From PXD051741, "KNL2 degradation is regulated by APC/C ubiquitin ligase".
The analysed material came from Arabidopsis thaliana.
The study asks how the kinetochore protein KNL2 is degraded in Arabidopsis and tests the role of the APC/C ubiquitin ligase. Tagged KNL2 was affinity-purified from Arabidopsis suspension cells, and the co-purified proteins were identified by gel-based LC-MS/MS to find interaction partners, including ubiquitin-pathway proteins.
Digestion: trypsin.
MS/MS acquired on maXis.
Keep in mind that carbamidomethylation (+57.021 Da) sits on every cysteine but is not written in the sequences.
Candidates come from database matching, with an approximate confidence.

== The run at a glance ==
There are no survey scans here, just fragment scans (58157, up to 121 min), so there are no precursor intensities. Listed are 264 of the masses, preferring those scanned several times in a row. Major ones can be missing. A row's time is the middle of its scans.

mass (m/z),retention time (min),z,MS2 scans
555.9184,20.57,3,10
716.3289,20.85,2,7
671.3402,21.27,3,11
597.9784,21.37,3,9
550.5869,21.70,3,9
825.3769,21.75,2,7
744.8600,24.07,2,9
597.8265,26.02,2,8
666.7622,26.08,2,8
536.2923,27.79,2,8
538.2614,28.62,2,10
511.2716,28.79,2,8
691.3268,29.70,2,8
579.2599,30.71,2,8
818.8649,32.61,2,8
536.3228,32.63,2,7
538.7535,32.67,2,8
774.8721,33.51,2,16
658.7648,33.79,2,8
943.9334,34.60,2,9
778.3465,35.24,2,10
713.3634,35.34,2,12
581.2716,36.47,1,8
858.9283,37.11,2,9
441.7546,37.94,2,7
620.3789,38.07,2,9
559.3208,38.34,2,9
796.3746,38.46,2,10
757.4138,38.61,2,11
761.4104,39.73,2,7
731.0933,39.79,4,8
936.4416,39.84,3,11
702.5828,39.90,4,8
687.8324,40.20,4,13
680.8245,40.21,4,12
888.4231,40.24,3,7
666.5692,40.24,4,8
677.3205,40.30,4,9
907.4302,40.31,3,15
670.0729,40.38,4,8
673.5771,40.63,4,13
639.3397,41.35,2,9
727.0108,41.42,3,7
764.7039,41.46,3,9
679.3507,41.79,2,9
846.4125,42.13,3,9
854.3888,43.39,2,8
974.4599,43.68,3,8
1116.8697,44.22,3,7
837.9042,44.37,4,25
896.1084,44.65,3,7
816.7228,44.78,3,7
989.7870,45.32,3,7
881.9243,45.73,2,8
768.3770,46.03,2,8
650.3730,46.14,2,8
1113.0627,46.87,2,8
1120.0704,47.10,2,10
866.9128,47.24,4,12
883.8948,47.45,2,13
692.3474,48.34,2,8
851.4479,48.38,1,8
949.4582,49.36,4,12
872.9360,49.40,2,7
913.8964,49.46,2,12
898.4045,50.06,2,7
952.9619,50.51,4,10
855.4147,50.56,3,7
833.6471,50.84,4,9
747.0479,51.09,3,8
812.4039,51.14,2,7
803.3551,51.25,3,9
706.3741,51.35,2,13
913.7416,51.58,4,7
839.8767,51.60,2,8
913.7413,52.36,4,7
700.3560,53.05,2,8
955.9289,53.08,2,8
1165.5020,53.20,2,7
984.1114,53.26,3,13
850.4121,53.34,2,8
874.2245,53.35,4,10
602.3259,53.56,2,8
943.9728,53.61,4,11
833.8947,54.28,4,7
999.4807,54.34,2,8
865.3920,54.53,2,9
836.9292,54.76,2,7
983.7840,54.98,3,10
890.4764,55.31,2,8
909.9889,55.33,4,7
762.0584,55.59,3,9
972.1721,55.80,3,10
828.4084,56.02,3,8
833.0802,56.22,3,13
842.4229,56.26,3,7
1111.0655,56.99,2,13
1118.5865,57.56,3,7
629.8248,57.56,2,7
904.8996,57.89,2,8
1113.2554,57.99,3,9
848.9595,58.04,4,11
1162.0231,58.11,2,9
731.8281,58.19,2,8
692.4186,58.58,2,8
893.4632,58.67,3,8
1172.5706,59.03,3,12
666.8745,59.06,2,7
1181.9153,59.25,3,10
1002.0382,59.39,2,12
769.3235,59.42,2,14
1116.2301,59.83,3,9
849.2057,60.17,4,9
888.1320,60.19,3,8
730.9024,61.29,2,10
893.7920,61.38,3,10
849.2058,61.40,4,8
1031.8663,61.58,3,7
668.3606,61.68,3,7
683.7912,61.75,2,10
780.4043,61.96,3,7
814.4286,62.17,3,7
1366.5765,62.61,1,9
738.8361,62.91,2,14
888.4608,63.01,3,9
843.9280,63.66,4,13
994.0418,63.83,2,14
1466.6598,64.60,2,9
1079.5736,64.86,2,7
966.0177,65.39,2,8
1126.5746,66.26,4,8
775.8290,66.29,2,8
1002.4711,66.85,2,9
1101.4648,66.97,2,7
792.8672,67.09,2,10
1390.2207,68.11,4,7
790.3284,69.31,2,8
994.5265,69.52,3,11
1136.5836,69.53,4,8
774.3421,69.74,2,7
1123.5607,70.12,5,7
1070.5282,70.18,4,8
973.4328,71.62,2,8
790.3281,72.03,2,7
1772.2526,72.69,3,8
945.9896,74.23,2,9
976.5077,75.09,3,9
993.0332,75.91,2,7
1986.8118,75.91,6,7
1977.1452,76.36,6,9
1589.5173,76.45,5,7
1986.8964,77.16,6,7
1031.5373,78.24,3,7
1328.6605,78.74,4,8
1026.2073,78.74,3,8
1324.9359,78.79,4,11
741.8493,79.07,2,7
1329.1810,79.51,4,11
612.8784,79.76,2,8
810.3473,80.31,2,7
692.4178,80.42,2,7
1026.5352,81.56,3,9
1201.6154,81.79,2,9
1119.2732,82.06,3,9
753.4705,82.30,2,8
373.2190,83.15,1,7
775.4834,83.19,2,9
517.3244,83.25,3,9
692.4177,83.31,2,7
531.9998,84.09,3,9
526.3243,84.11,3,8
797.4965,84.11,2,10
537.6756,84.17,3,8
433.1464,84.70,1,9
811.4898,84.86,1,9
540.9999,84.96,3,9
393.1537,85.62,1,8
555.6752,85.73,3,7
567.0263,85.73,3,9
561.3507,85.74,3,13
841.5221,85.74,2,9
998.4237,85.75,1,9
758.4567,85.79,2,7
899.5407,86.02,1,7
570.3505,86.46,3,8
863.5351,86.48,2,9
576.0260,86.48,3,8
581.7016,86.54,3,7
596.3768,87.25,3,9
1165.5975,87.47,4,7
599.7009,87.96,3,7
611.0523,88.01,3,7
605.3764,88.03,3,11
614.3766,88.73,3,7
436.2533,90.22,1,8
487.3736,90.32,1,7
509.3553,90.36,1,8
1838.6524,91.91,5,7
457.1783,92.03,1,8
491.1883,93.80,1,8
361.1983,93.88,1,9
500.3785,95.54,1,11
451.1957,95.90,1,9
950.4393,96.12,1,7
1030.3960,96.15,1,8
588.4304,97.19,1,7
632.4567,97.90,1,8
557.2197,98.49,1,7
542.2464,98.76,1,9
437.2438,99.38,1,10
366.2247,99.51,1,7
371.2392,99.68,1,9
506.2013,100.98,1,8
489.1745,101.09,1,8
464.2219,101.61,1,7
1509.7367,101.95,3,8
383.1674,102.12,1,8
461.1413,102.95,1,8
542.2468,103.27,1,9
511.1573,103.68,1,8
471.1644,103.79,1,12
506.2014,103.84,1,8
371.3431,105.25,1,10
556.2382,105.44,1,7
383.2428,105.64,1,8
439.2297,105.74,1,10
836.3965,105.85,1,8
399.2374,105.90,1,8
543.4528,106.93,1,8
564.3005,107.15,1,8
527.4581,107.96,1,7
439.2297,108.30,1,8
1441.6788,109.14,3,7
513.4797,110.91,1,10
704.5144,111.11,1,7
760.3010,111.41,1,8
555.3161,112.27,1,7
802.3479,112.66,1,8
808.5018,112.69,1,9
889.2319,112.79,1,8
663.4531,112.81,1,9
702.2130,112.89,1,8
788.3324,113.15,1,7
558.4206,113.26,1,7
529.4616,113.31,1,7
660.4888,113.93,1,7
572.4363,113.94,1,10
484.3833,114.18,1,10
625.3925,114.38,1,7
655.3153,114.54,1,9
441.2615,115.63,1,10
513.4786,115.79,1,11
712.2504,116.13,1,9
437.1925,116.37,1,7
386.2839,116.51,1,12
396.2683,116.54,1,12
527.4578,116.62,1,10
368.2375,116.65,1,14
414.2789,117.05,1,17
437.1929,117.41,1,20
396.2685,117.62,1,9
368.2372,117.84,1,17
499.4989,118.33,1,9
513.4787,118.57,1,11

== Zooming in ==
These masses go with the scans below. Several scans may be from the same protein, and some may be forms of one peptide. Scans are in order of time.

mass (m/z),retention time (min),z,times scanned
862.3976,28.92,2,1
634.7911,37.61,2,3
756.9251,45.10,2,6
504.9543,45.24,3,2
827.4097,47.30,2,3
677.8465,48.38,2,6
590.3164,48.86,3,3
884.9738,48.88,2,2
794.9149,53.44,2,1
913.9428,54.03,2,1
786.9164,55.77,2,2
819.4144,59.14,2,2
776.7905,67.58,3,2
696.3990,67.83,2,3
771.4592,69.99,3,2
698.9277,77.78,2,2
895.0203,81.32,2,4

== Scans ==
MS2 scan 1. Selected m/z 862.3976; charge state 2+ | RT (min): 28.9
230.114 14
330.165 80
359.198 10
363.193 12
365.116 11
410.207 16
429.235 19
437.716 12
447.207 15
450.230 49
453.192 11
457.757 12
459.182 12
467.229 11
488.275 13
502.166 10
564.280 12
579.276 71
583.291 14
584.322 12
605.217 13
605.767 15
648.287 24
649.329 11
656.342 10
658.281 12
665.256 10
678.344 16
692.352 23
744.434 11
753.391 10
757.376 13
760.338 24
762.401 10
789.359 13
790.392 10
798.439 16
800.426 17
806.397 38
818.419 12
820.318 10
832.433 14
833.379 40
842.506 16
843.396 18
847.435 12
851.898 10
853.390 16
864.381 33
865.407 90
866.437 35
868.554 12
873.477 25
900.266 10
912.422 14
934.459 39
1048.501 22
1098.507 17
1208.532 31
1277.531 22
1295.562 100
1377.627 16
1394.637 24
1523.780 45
Matches:
1. SLEVSCNQNLESSTR (99%)
Peak annotations: b3 (330.17), b4 (429.24), y4 (450.23), y5 (579.28), y11²⁺ (648.29), b6-H2O (658.28), y6 (692.35), y7 (806.40), parent-H2O²⁺ (853.39), y8 (934.46), y9 (1048.50), y10 (1208.53), y11 (1295.56), y12 (1394.64)

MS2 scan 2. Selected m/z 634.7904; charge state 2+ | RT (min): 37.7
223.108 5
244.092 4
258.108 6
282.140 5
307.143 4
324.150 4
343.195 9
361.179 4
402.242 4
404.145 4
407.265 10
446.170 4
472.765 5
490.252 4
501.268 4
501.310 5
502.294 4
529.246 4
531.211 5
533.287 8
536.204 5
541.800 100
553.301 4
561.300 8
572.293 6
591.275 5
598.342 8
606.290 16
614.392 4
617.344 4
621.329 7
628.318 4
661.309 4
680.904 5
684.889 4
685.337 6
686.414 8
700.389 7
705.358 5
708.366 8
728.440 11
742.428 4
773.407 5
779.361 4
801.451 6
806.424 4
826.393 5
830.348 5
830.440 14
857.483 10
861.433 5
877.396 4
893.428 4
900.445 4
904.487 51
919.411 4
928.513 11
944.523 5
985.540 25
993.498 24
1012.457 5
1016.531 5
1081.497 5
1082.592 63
Matches:
1. NAAFCVGELCK (90%)
Peak annotations: y2 (307.14), y5 (606.29), y6 (705.36), y8 (1012.46)

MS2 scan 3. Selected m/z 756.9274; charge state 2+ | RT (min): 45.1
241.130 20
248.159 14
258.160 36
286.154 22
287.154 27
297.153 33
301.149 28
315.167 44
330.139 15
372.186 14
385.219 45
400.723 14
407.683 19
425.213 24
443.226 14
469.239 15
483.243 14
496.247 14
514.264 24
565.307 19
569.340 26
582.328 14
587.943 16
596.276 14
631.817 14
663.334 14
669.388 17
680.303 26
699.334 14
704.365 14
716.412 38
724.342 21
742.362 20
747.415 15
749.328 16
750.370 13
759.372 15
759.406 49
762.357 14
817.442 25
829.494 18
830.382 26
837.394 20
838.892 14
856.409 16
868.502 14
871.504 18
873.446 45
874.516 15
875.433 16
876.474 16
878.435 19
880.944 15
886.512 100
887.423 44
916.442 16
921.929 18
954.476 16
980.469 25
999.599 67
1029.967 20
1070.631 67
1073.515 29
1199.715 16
Matches:
1. AAATQALGLFALHTK (99%)
Peak annotations: y2 (248.16), b4-H2O (297.15), internal-ATQ (301.15), b4 (315.17), internal-AATQ (372.19), y3 (385.22), b5-H2O (425.21), b5 (443.23), b6-H2O (496.25), b6 (514.26), y5 (569.34), y6 (716.41), y7 (829.49), y8-H2O (868.50), y8 (886.51), y9 (999.60), y10 (1070.63)

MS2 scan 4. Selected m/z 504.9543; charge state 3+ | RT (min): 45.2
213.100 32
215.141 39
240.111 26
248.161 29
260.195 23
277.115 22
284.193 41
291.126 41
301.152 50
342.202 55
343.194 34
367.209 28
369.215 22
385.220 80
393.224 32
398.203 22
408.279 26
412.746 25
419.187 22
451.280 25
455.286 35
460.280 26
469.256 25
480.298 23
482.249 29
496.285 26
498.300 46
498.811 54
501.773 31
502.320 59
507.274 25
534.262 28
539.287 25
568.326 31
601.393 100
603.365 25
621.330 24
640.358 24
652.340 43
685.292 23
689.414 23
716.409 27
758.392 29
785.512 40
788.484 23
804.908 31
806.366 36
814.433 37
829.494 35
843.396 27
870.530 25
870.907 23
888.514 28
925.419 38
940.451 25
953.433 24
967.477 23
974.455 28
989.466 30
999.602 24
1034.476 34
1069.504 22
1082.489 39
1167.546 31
Same neutral mass as scan 3, at another charge and at about the same time. Shared peaks include that scan's y2, y3, y6, y7 and y9.
Matches:
1. AAATQALGLFALHTK (90%)
Peak annotations: y2 (248.16), y3-H2O (367.21), y3 (385.22), y4-H2O (480.30), y4 (498.30), y6 (716.41), y7 (829.49), y9 (999.60)

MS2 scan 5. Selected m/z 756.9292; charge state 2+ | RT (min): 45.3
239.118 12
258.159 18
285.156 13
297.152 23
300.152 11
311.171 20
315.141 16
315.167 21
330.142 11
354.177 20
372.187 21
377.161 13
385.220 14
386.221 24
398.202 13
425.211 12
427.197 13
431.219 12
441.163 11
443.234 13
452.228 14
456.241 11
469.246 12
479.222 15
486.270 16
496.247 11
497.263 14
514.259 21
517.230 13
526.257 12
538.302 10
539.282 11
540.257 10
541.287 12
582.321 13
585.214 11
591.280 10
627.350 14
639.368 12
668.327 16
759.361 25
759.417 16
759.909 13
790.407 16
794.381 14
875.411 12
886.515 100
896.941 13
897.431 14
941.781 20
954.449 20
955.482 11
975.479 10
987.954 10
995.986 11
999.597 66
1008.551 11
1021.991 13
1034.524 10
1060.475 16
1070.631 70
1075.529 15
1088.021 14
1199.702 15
The same precursor as scan 3 and at about the same time. Shared peaks include scan 3's b4, b5, b6, y3, y8, y9 and y10.
Matches:
1. AAATQALGLFALHTK (90%)
Peak annotations: b4-H2O (297.15), b4 (315.17), internal-AATQ (372.19), y3 (385.22), b5-H2O (425.21), b5 (443.23), a6 (486.27), b6-H2O (496.25), b6 (514.26), b7 (627.35), y8 (886.52), y9 (999.60), y10 (1070.63)

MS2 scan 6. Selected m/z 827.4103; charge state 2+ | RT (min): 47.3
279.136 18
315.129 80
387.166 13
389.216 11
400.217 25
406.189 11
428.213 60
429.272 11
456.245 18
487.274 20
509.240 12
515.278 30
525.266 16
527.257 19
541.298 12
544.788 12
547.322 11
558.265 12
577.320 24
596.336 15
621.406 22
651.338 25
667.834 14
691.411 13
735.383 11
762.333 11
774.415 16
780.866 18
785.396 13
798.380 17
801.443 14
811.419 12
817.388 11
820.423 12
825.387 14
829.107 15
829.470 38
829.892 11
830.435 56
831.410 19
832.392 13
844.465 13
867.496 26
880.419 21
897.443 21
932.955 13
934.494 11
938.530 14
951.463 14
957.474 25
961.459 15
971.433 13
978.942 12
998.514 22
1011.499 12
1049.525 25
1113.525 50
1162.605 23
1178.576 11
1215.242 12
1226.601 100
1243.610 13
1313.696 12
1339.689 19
Matches:
1. ANEILDTVM[+15.9949]NNYIK (99%)
Peak annotations: b3 (315.13), a4 (400.22), b4 (428.21), b5 (541.30), y5 (651.34), y6 (798.38), y7-NH3 (880.42), y7 (897.44), y8-CH4SO (934.49), y8 (998.51), y9-CH4SO (1049.53), y9 (1113.53), y10-CH4SO (1162.61), y10 (1226.60), y11 (1339.69)

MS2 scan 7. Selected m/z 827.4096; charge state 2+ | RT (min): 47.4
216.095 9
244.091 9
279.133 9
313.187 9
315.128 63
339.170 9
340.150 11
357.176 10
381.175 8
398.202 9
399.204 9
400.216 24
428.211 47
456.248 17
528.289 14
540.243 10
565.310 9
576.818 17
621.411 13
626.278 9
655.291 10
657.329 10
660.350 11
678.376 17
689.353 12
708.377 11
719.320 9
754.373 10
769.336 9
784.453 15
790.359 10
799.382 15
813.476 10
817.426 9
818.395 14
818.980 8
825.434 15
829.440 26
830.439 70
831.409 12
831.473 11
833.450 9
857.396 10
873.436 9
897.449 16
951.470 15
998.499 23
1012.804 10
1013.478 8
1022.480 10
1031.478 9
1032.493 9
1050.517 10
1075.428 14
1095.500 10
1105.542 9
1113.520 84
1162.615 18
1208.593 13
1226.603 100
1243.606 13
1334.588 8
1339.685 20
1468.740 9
Same precursor as scan 6 and at about the same time. Recurring here: that scan's b3, b4, y7, y8, y9, y10 and y11.
Matches:
1. ANEILDTVM[+15.9949]NNYIK (90%)
Peak annotations: b3 (315.13), internal-NEI (357.18), a4 (400.22), b4 (428.21), parent-H2O²⁺ (818.40), y7-CH4SO (833.45), y7 (897.45), y8 (998.50), y9-H2O (1095.50), y9 (1113.52), y10-H2O (1208.59), y10 (1226.60), y11 (1339.69), y12 (1468.74)

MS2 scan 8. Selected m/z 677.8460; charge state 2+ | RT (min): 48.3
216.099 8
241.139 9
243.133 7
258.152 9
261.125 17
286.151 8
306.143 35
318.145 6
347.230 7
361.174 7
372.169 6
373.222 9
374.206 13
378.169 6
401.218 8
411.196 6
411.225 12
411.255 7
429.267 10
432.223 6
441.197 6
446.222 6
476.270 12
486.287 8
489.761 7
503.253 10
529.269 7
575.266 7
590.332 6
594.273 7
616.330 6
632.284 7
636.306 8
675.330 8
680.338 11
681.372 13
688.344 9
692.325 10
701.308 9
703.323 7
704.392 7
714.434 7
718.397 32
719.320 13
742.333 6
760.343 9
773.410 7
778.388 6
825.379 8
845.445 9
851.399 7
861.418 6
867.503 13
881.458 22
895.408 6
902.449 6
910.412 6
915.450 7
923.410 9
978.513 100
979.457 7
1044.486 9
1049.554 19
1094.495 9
Matches:
1. SAFAPYLEESLK (99%)
Peak annotations: b3 (306.14), y3 (347.23), internal-PYL (374.21), y7-H2O²⁺ (432.22), y4 (476.27), y8²⁺ (489.76), y6 (718.40), internal-PYLEES (719.32), b8-H2O (861.42), y7 (881.46), y8 (978.51), y9 (1049.55)

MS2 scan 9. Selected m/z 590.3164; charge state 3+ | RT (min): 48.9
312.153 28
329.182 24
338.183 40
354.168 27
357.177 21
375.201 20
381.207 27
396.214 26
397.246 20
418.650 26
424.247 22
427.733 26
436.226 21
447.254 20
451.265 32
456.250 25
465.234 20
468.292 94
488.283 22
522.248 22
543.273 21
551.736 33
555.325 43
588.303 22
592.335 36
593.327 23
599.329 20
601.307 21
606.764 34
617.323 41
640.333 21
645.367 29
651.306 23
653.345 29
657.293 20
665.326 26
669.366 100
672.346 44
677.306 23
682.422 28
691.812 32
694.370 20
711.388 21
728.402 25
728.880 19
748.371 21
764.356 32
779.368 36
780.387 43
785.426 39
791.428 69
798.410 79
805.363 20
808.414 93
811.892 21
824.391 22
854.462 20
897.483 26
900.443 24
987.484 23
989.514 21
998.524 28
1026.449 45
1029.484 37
Matches:
1. QSLIESITVENSPPVR (90%)
Peak annotations: b3-NH3 (312.15), b3 (329.18), y4-NH3 (451.27), y4 (468.29), y5 (555.33), b6-H2O (640.33), y6 (669.37), y7 (798.41), b8-H2O (854.46), y8 (897.48), y9 (998.52)
Looks chimeric with: ERPAFALSGDSLFYAK, charge 3, m/z 591.30; its peaks: b5 (601.31), b6 (672.35), b7 (785.43), y8 (900.44)

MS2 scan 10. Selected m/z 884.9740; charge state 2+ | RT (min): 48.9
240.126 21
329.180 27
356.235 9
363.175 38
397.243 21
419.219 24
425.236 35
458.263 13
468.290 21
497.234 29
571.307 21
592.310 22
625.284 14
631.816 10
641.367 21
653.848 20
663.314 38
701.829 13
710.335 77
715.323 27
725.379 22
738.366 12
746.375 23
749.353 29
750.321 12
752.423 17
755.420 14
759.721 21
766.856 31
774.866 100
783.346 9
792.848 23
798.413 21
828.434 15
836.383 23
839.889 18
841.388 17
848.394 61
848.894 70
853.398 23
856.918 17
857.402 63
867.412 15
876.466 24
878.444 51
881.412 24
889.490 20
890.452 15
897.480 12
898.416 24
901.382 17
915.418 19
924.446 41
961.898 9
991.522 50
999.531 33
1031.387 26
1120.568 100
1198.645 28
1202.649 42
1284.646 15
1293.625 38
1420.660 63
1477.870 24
Same neutral mass as scan 9, in a different charge state and at about the same time. Recurring here: that scan's b3, y4, y7 and y8.
Matches:
1. QSLIESITVENSPPVR (90%)
Peak annotations: b3 (329.18), b4-NH3 (425.24), y4 (468.29), b5 (571.31), y7 (798.41), parent-NH3²⁺ (876.47), y8 (897.48), y11 (1198.65), b12-NH3 (1284.65)

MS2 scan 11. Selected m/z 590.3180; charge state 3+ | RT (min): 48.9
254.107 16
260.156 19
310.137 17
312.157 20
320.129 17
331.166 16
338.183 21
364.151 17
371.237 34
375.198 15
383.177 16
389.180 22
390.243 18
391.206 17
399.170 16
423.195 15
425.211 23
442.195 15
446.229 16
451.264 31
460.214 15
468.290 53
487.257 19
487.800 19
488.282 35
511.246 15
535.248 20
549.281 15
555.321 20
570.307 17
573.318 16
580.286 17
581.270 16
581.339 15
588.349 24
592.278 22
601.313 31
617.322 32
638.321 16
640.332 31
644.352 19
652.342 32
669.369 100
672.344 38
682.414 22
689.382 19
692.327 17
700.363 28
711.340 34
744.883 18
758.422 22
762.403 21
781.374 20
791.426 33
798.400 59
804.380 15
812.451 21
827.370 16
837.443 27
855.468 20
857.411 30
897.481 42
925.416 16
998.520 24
The same neutral mass as scan 10, in a different charge state and at about the same time. Recurring here: scan 10's y4, y7 and y8.
Matches:
1. QSLIESITVENSPPVR (90%)
Peak annotations: b3-NH3 (312.16), y3 (371.24), y4-NH3 (451.26), y4 (468.29), y5 (555.32), b6-H2O (640.33), y6-NH3 (652.34), y6 (669.37), y7-NH3 (781.37), y7 (798.40), y8 (897.48), y9 (998.52)

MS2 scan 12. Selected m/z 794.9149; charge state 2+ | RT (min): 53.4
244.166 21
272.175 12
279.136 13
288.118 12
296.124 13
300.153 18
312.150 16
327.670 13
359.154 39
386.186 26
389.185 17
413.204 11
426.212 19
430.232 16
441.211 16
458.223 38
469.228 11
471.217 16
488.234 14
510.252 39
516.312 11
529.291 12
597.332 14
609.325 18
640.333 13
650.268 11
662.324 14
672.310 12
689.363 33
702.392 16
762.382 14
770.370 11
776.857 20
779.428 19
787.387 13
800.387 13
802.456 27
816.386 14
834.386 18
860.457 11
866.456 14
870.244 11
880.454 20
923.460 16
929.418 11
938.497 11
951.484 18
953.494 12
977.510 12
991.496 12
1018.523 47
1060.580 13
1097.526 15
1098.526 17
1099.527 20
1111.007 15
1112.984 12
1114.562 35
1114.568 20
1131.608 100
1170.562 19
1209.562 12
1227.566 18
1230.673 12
Matches:
1. ASAEVIDTLAM[+15.9949]NLPK (90%)
Peak annotations: y2 (244.17), internal-SAE (288.12), internal-AEV (300.15), b4 (359.15), a5 (430.23), b5 (458.22), y6 (689.36), b8 (787.39), y7 (802.46), b10-H2O (953.49), y9 (1018.52), y10-NH3 (1114.57), y10 (1131.61), y11 (1230.67)

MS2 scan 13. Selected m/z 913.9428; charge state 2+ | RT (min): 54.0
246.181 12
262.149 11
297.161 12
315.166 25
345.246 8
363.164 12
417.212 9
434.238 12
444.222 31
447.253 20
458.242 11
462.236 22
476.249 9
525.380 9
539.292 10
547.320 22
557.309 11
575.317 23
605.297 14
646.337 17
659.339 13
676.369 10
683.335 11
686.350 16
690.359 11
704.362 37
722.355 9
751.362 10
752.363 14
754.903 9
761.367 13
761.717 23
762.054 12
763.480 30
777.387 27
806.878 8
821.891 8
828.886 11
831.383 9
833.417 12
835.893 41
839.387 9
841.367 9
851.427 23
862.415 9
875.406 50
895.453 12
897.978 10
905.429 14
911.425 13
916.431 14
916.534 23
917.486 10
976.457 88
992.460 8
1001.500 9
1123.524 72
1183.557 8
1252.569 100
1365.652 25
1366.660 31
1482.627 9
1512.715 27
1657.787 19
Matches:
1. AVGSFLEFTNDGDEVVK (99%)
Peak annotations: y2 (246.18), b4 (315.17), y3 (345.25), internal-FTN (363.16), a5 (434.24), b5-H2O (444.22), b5 (462.24), a6 (547.32), b6-H2O (557.31), b6 (575.32), y6 (646.34), a7 (676.37), y12²⁺ (683.34), b7-H2O (686.35), b7 (704.36), y7 (761.37), y15²⁺ (828.89), b8-H2O (833.42), b8 (851.43), y8 (875.41), parent-NH3²⁺ (905.43), y9 (976.46), y10 (1123.52), y11 (1252.57), y12 (1365.65), y12 13C (1366.66), b14 (1482.63), y13 (1512.72)

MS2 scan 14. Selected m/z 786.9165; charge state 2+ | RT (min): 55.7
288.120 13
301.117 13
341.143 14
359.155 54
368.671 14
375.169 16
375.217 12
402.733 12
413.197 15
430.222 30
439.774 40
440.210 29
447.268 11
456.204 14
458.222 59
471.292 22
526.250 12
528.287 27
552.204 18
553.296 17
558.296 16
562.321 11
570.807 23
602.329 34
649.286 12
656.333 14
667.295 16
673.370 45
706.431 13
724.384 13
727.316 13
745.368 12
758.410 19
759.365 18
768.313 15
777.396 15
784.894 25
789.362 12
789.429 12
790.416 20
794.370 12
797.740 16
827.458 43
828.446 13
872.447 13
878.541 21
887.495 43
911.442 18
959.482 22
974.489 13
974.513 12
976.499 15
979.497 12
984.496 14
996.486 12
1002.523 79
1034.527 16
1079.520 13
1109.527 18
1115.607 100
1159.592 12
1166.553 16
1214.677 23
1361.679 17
Relative to scan 12, the neutral mass is about 16.00 Da lighter. Recurring here: that scan's b4 and b5. Moved by the same mass: scan 12's y6 to 673.37, y9 to 1002.52, y10 to 1115.61, y11 to 1214.68.
Matches:
1. ASAEVIDTLAMNLPK (99%)
Peak annotations: internal-SAE (288.12), b4-H2O (341.14), b4 (359.16), b5-H2O (440.21), b5 (458.22), y4 (471.29), b6-H2O (553.30), y5 (602.33), y6-NH3 (656.33), y6 (673.37), y8 (887.50), y9 (1002.52), y10 (1115.61), y11 (1214.68)

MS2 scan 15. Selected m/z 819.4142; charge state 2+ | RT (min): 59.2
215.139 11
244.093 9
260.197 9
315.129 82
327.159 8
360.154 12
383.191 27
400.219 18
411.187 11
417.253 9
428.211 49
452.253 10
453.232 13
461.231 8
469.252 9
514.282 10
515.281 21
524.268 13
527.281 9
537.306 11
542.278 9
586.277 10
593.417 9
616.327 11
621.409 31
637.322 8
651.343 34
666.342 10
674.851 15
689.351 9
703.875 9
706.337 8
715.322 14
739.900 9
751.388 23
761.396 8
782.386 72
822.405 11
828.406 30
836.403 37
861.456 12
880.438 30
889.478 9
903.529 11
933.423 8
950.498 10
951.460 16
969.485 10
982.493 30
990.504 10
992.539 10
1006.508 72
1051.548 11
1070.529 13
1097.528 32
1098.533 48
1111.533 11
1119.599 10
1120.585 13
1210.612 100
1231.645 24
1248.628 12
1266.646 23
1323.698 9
Compared with scan 7, this peptide measures about 15.99 Da lighter. The peaks in common include scan 7's b3 and b4. Moved by the same mass: that scan's y8 to 982.49, y9 to 1097.53, y10 to 1210.61, y11 to 1323.70.
Matches:
1. ANEILDTVMNNYIK (99%)
Peak annotations: y2 (260.20), b3 (315.13), a4 (400.22), b4-NH3 (411.19), b4 (428.21), b5-NH3 (524.27), y4 (537.31), y5 (651.34), y6 (782.39), y8 (982.49), y9 (1097.53), y10 (1210.61), y11 (1323.70)

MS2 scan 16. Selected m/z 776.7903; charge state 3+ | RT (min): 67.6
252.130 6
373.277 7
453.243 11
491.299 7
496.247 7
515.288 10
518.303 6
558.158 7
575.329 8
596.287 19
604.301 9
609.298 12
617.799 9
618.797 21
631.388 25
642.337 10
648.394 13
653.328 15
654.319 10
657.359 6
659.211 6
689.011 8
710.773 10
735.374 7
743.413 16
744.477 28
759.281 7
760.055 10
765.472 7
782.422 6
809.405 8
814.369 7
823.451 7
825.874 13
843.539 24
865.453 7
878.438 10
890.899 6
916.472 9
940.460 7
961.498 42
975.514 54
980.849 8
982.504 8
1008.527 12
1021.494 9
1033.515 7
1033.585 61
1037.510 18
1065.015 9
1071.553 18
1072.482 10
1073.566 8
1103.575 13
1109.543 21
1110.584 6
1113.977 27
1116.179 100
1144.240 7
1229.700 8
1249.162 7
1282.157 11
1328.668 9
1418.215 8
Matches:
1. M[+15.9949]IVVHPQLVPLNQVLPVFLR (60%)
Peak annotations: y5 (631.39), y11²⁺ (648.39), b13²⁺ (743.41), y6 (744.48), y7 (843.54), b9 (1033.59)

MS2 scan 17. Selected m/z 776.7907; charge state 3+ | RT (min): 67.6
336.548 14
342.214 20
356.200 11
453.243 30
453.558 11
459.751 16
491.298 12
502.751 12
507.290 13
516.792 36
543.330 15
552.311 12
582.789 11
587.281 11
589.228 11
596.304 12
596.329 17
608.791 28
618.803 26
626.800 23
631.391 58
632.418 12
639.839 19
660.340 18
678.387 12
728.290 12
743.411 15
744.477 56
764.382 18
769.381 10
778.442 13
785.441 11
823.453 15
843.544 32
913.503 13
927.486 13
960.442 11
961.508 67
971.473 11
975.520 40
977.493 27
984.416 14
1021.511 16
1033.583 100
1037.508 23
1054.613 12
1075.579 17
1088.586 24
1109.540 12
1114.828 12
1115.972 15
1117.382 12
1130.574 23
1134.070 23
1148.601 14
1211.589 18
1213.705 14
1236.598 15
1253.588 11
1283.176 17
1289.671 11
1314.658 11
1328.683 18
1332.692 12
Matches:
1. M[+15.9949]IVVHPQLVPLNQVLPVFLR (90%)
Peak annotations: internal-PLNQ (453.24), y9²⁺ (543.33), internal-PLNQV (552.31), b5 (596.33), y5 (631.39), b13²⁺ (743.41), y6 (744.48), y7 (843.54), b9 (1033.58)

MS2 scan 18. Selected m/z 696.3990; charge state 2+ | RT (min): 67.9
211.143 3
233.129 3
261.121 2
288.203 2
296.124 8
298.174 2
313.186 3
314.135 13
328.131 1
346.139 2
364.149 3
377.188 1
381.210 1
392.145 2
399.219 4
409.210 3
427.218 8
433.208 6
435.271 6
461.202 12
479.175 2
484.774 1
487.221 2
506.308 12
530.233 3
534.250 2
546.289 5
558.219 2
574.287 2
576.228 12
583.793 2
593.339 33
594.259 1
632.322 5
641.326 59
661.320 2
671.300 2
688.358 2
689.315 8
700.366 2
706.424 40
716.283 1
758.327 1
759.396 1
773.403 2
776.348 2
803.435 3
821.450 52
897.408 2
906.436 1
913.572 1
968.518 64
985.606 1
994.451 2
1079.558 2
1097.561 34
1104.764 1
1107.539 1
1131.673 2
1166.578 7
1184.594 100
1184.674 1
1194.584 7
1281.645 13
Matches: unidentified

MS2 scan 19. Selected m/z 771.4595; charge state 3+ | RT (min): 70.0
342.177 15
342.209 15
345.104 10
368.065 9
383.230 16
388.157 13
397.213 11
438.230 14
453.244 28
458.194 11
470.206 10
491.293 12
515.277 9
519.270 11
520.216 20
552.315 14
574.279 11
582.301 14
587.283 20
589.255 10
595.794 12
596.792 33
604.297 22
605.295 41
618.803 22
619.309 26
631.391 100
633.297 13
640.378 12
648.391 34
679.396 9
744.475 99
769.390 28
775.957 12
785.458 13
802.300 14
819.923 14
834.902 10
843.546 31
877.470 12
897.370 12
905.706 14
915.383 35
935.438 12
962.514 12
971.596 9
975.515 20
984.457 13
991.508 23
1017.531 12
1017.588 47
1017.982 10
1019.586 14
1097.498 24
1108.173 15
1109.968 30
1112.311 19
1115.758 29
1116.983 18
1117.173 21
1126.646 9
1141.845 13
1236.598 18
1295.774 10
Against scan 17, the neutral mass is about 15.99 Da lighter. The peaks in common include that scan's y5, y6 and y7. Moved by the same mass: scan 17's b9 to 1017.59.
Matches:
1. MIVVHPQLVPLNQVLPVFLR (90%)
Peak annotations: internal-NQV (342.18), internal-PLNQ (453.24), internal-PLNQV (552.32), y5 (631.39), y11²⁺ (648.39), y6 (744.48), b14-H2O²⁺ (775.96), y7 (843.55), y8 (971.60), b9 (1017.59), y11 (1295.77)

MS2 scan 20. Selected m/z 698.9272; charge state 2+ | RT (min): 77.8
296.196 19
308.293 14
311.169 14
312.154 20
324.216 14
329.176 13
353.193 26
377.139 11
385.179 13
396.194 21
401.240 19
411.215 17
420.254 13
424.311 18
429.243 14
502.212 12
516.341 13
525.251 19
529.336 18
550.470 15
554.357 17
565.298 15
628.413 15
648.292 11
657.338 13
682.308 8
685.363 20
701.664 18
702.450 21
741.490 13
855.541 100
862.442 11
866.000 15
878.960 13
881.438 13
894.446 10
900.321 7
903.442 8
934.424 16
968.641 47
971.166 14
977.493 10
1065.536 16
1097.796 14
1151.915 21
Matches:
1. LDTVLNIVLGALR (90%)
Peak annotations: b3-H2O (312.15), y5 (529.34), y6 (628.41), y7 (741.49), y8 (855.54), y9 (968.64)

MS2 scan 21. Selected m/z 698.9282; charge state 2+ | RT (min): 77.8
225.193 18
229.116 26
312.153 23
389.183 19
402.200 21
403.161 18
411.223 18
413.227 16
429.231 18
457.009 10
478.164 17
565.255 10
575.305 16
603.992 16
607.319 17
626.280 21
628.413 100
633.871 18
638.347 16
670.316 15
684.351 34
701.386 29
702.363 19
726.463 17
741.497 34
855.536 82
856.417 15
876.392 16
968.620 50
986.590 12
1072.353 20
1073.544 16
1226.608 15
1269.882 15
The same precursor as scan 20 and at about the same time. The peaks in common include scan 20's y6, y7, y8 and y9.
Matches:
1. LDTVLNIVLGALR (90%)
Peak annotations: b2 (229.12), b3-H2O (312.15), b4-H2O (411.22), b4 (429.23), y6 (628.41), y12-NH3²⁺ (633.87), b6-H2O (638.35), y7 (741.50), y8 (855.54), y9 (968.62)

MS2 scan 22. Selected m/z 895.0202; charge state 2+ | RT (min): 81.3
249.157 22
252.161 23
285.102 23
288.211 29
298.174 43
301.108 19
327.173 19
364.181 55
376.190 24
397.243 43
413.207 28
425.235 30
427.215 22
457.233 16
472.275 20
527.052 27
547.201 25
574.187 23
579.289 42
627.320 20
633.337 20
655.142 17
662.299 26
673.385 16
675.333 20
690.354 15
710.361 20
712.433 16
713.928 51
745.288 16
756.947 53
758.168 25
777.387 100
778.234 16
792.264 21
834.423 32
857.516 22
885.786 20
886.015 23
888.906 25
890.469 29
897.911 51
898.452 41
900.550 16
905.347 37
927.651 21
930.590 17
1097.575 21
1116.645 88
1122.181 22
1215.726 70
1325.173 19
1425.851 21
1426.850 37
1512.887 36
Matches:
1. YLSPLVDATLLLLTEK (90%)
Peak annotations: a2 (249.16), internal-LSP (298.17), b3 (364.18), internal-SPLV (397.24), internal-PLVD (425.24), y4-H2O (472.28), b6 (673.39), y14²⁺ (756.95), parent-H2O²⁺ (886.02), y8 (930.59), y10 (1116.65), y11 (1215.73), y13 (1425.85), y13 13C (1426.85), y14 (1512.89)

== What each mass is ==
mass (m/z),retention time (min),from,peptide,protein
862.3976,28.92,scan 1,SLEVSCNQNLESSTR,IMB4
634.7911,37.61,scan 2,NAAFCVGELCK,IMB4
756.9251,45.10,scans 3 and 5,AAATQALGLFALHTK,IMB4
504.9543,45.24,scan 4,AAATQALGLFALHTK,IMB4
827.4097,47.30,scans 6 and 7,ANEILDTVM[+15.9949]NNYIK,IMB4
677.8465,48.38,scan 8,SAFAPYLEESLK,IMB4
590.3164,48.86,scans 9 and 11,QSLIESITVENSPPVR,IMB4
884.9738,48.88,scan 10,QSLIESITVENSPPVR,IMB4
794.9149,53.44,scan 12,ASAEVIDTLAM[+15.9949]NLPK,IMB4
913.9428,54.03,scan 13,AVGSFLEFTNDGDEVVK,IMB4
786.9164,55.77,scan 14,ASAEVIDTLAMNLPK,IMB4
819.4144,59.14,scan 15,ANEILDTVMNNYIK,IMB4
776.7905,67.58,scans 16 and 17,M[+15.9949]IVVHPQLVPLNQVLPVFLR,IMB4
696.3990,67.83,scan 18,no label,-
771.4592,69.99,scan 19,MIVVHPQLVPLNQVLPVFLR,IMB4
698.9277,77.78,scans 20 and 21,LDTVLNIVLGALR,IMB4
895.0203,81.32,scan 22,YLSPLVDATLLLLTEK,IMB4

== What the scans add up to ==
- Scans 1, 2, 3, 4, 5, 6, 7, 8, 9, 10, 11, 12, 13, 14, 15, 17, 19, 20, 21 and 22: 11 peptides of ARM repeat superfamily protein (IMB4, Q8W498). These scans cover residues 81-96, 183-199, 252-266, 318-332, 376-388, 646-672, 714-727, 760-775, 884-894 and 935-954 of its 1048 residues. Scan 16 may belong here too.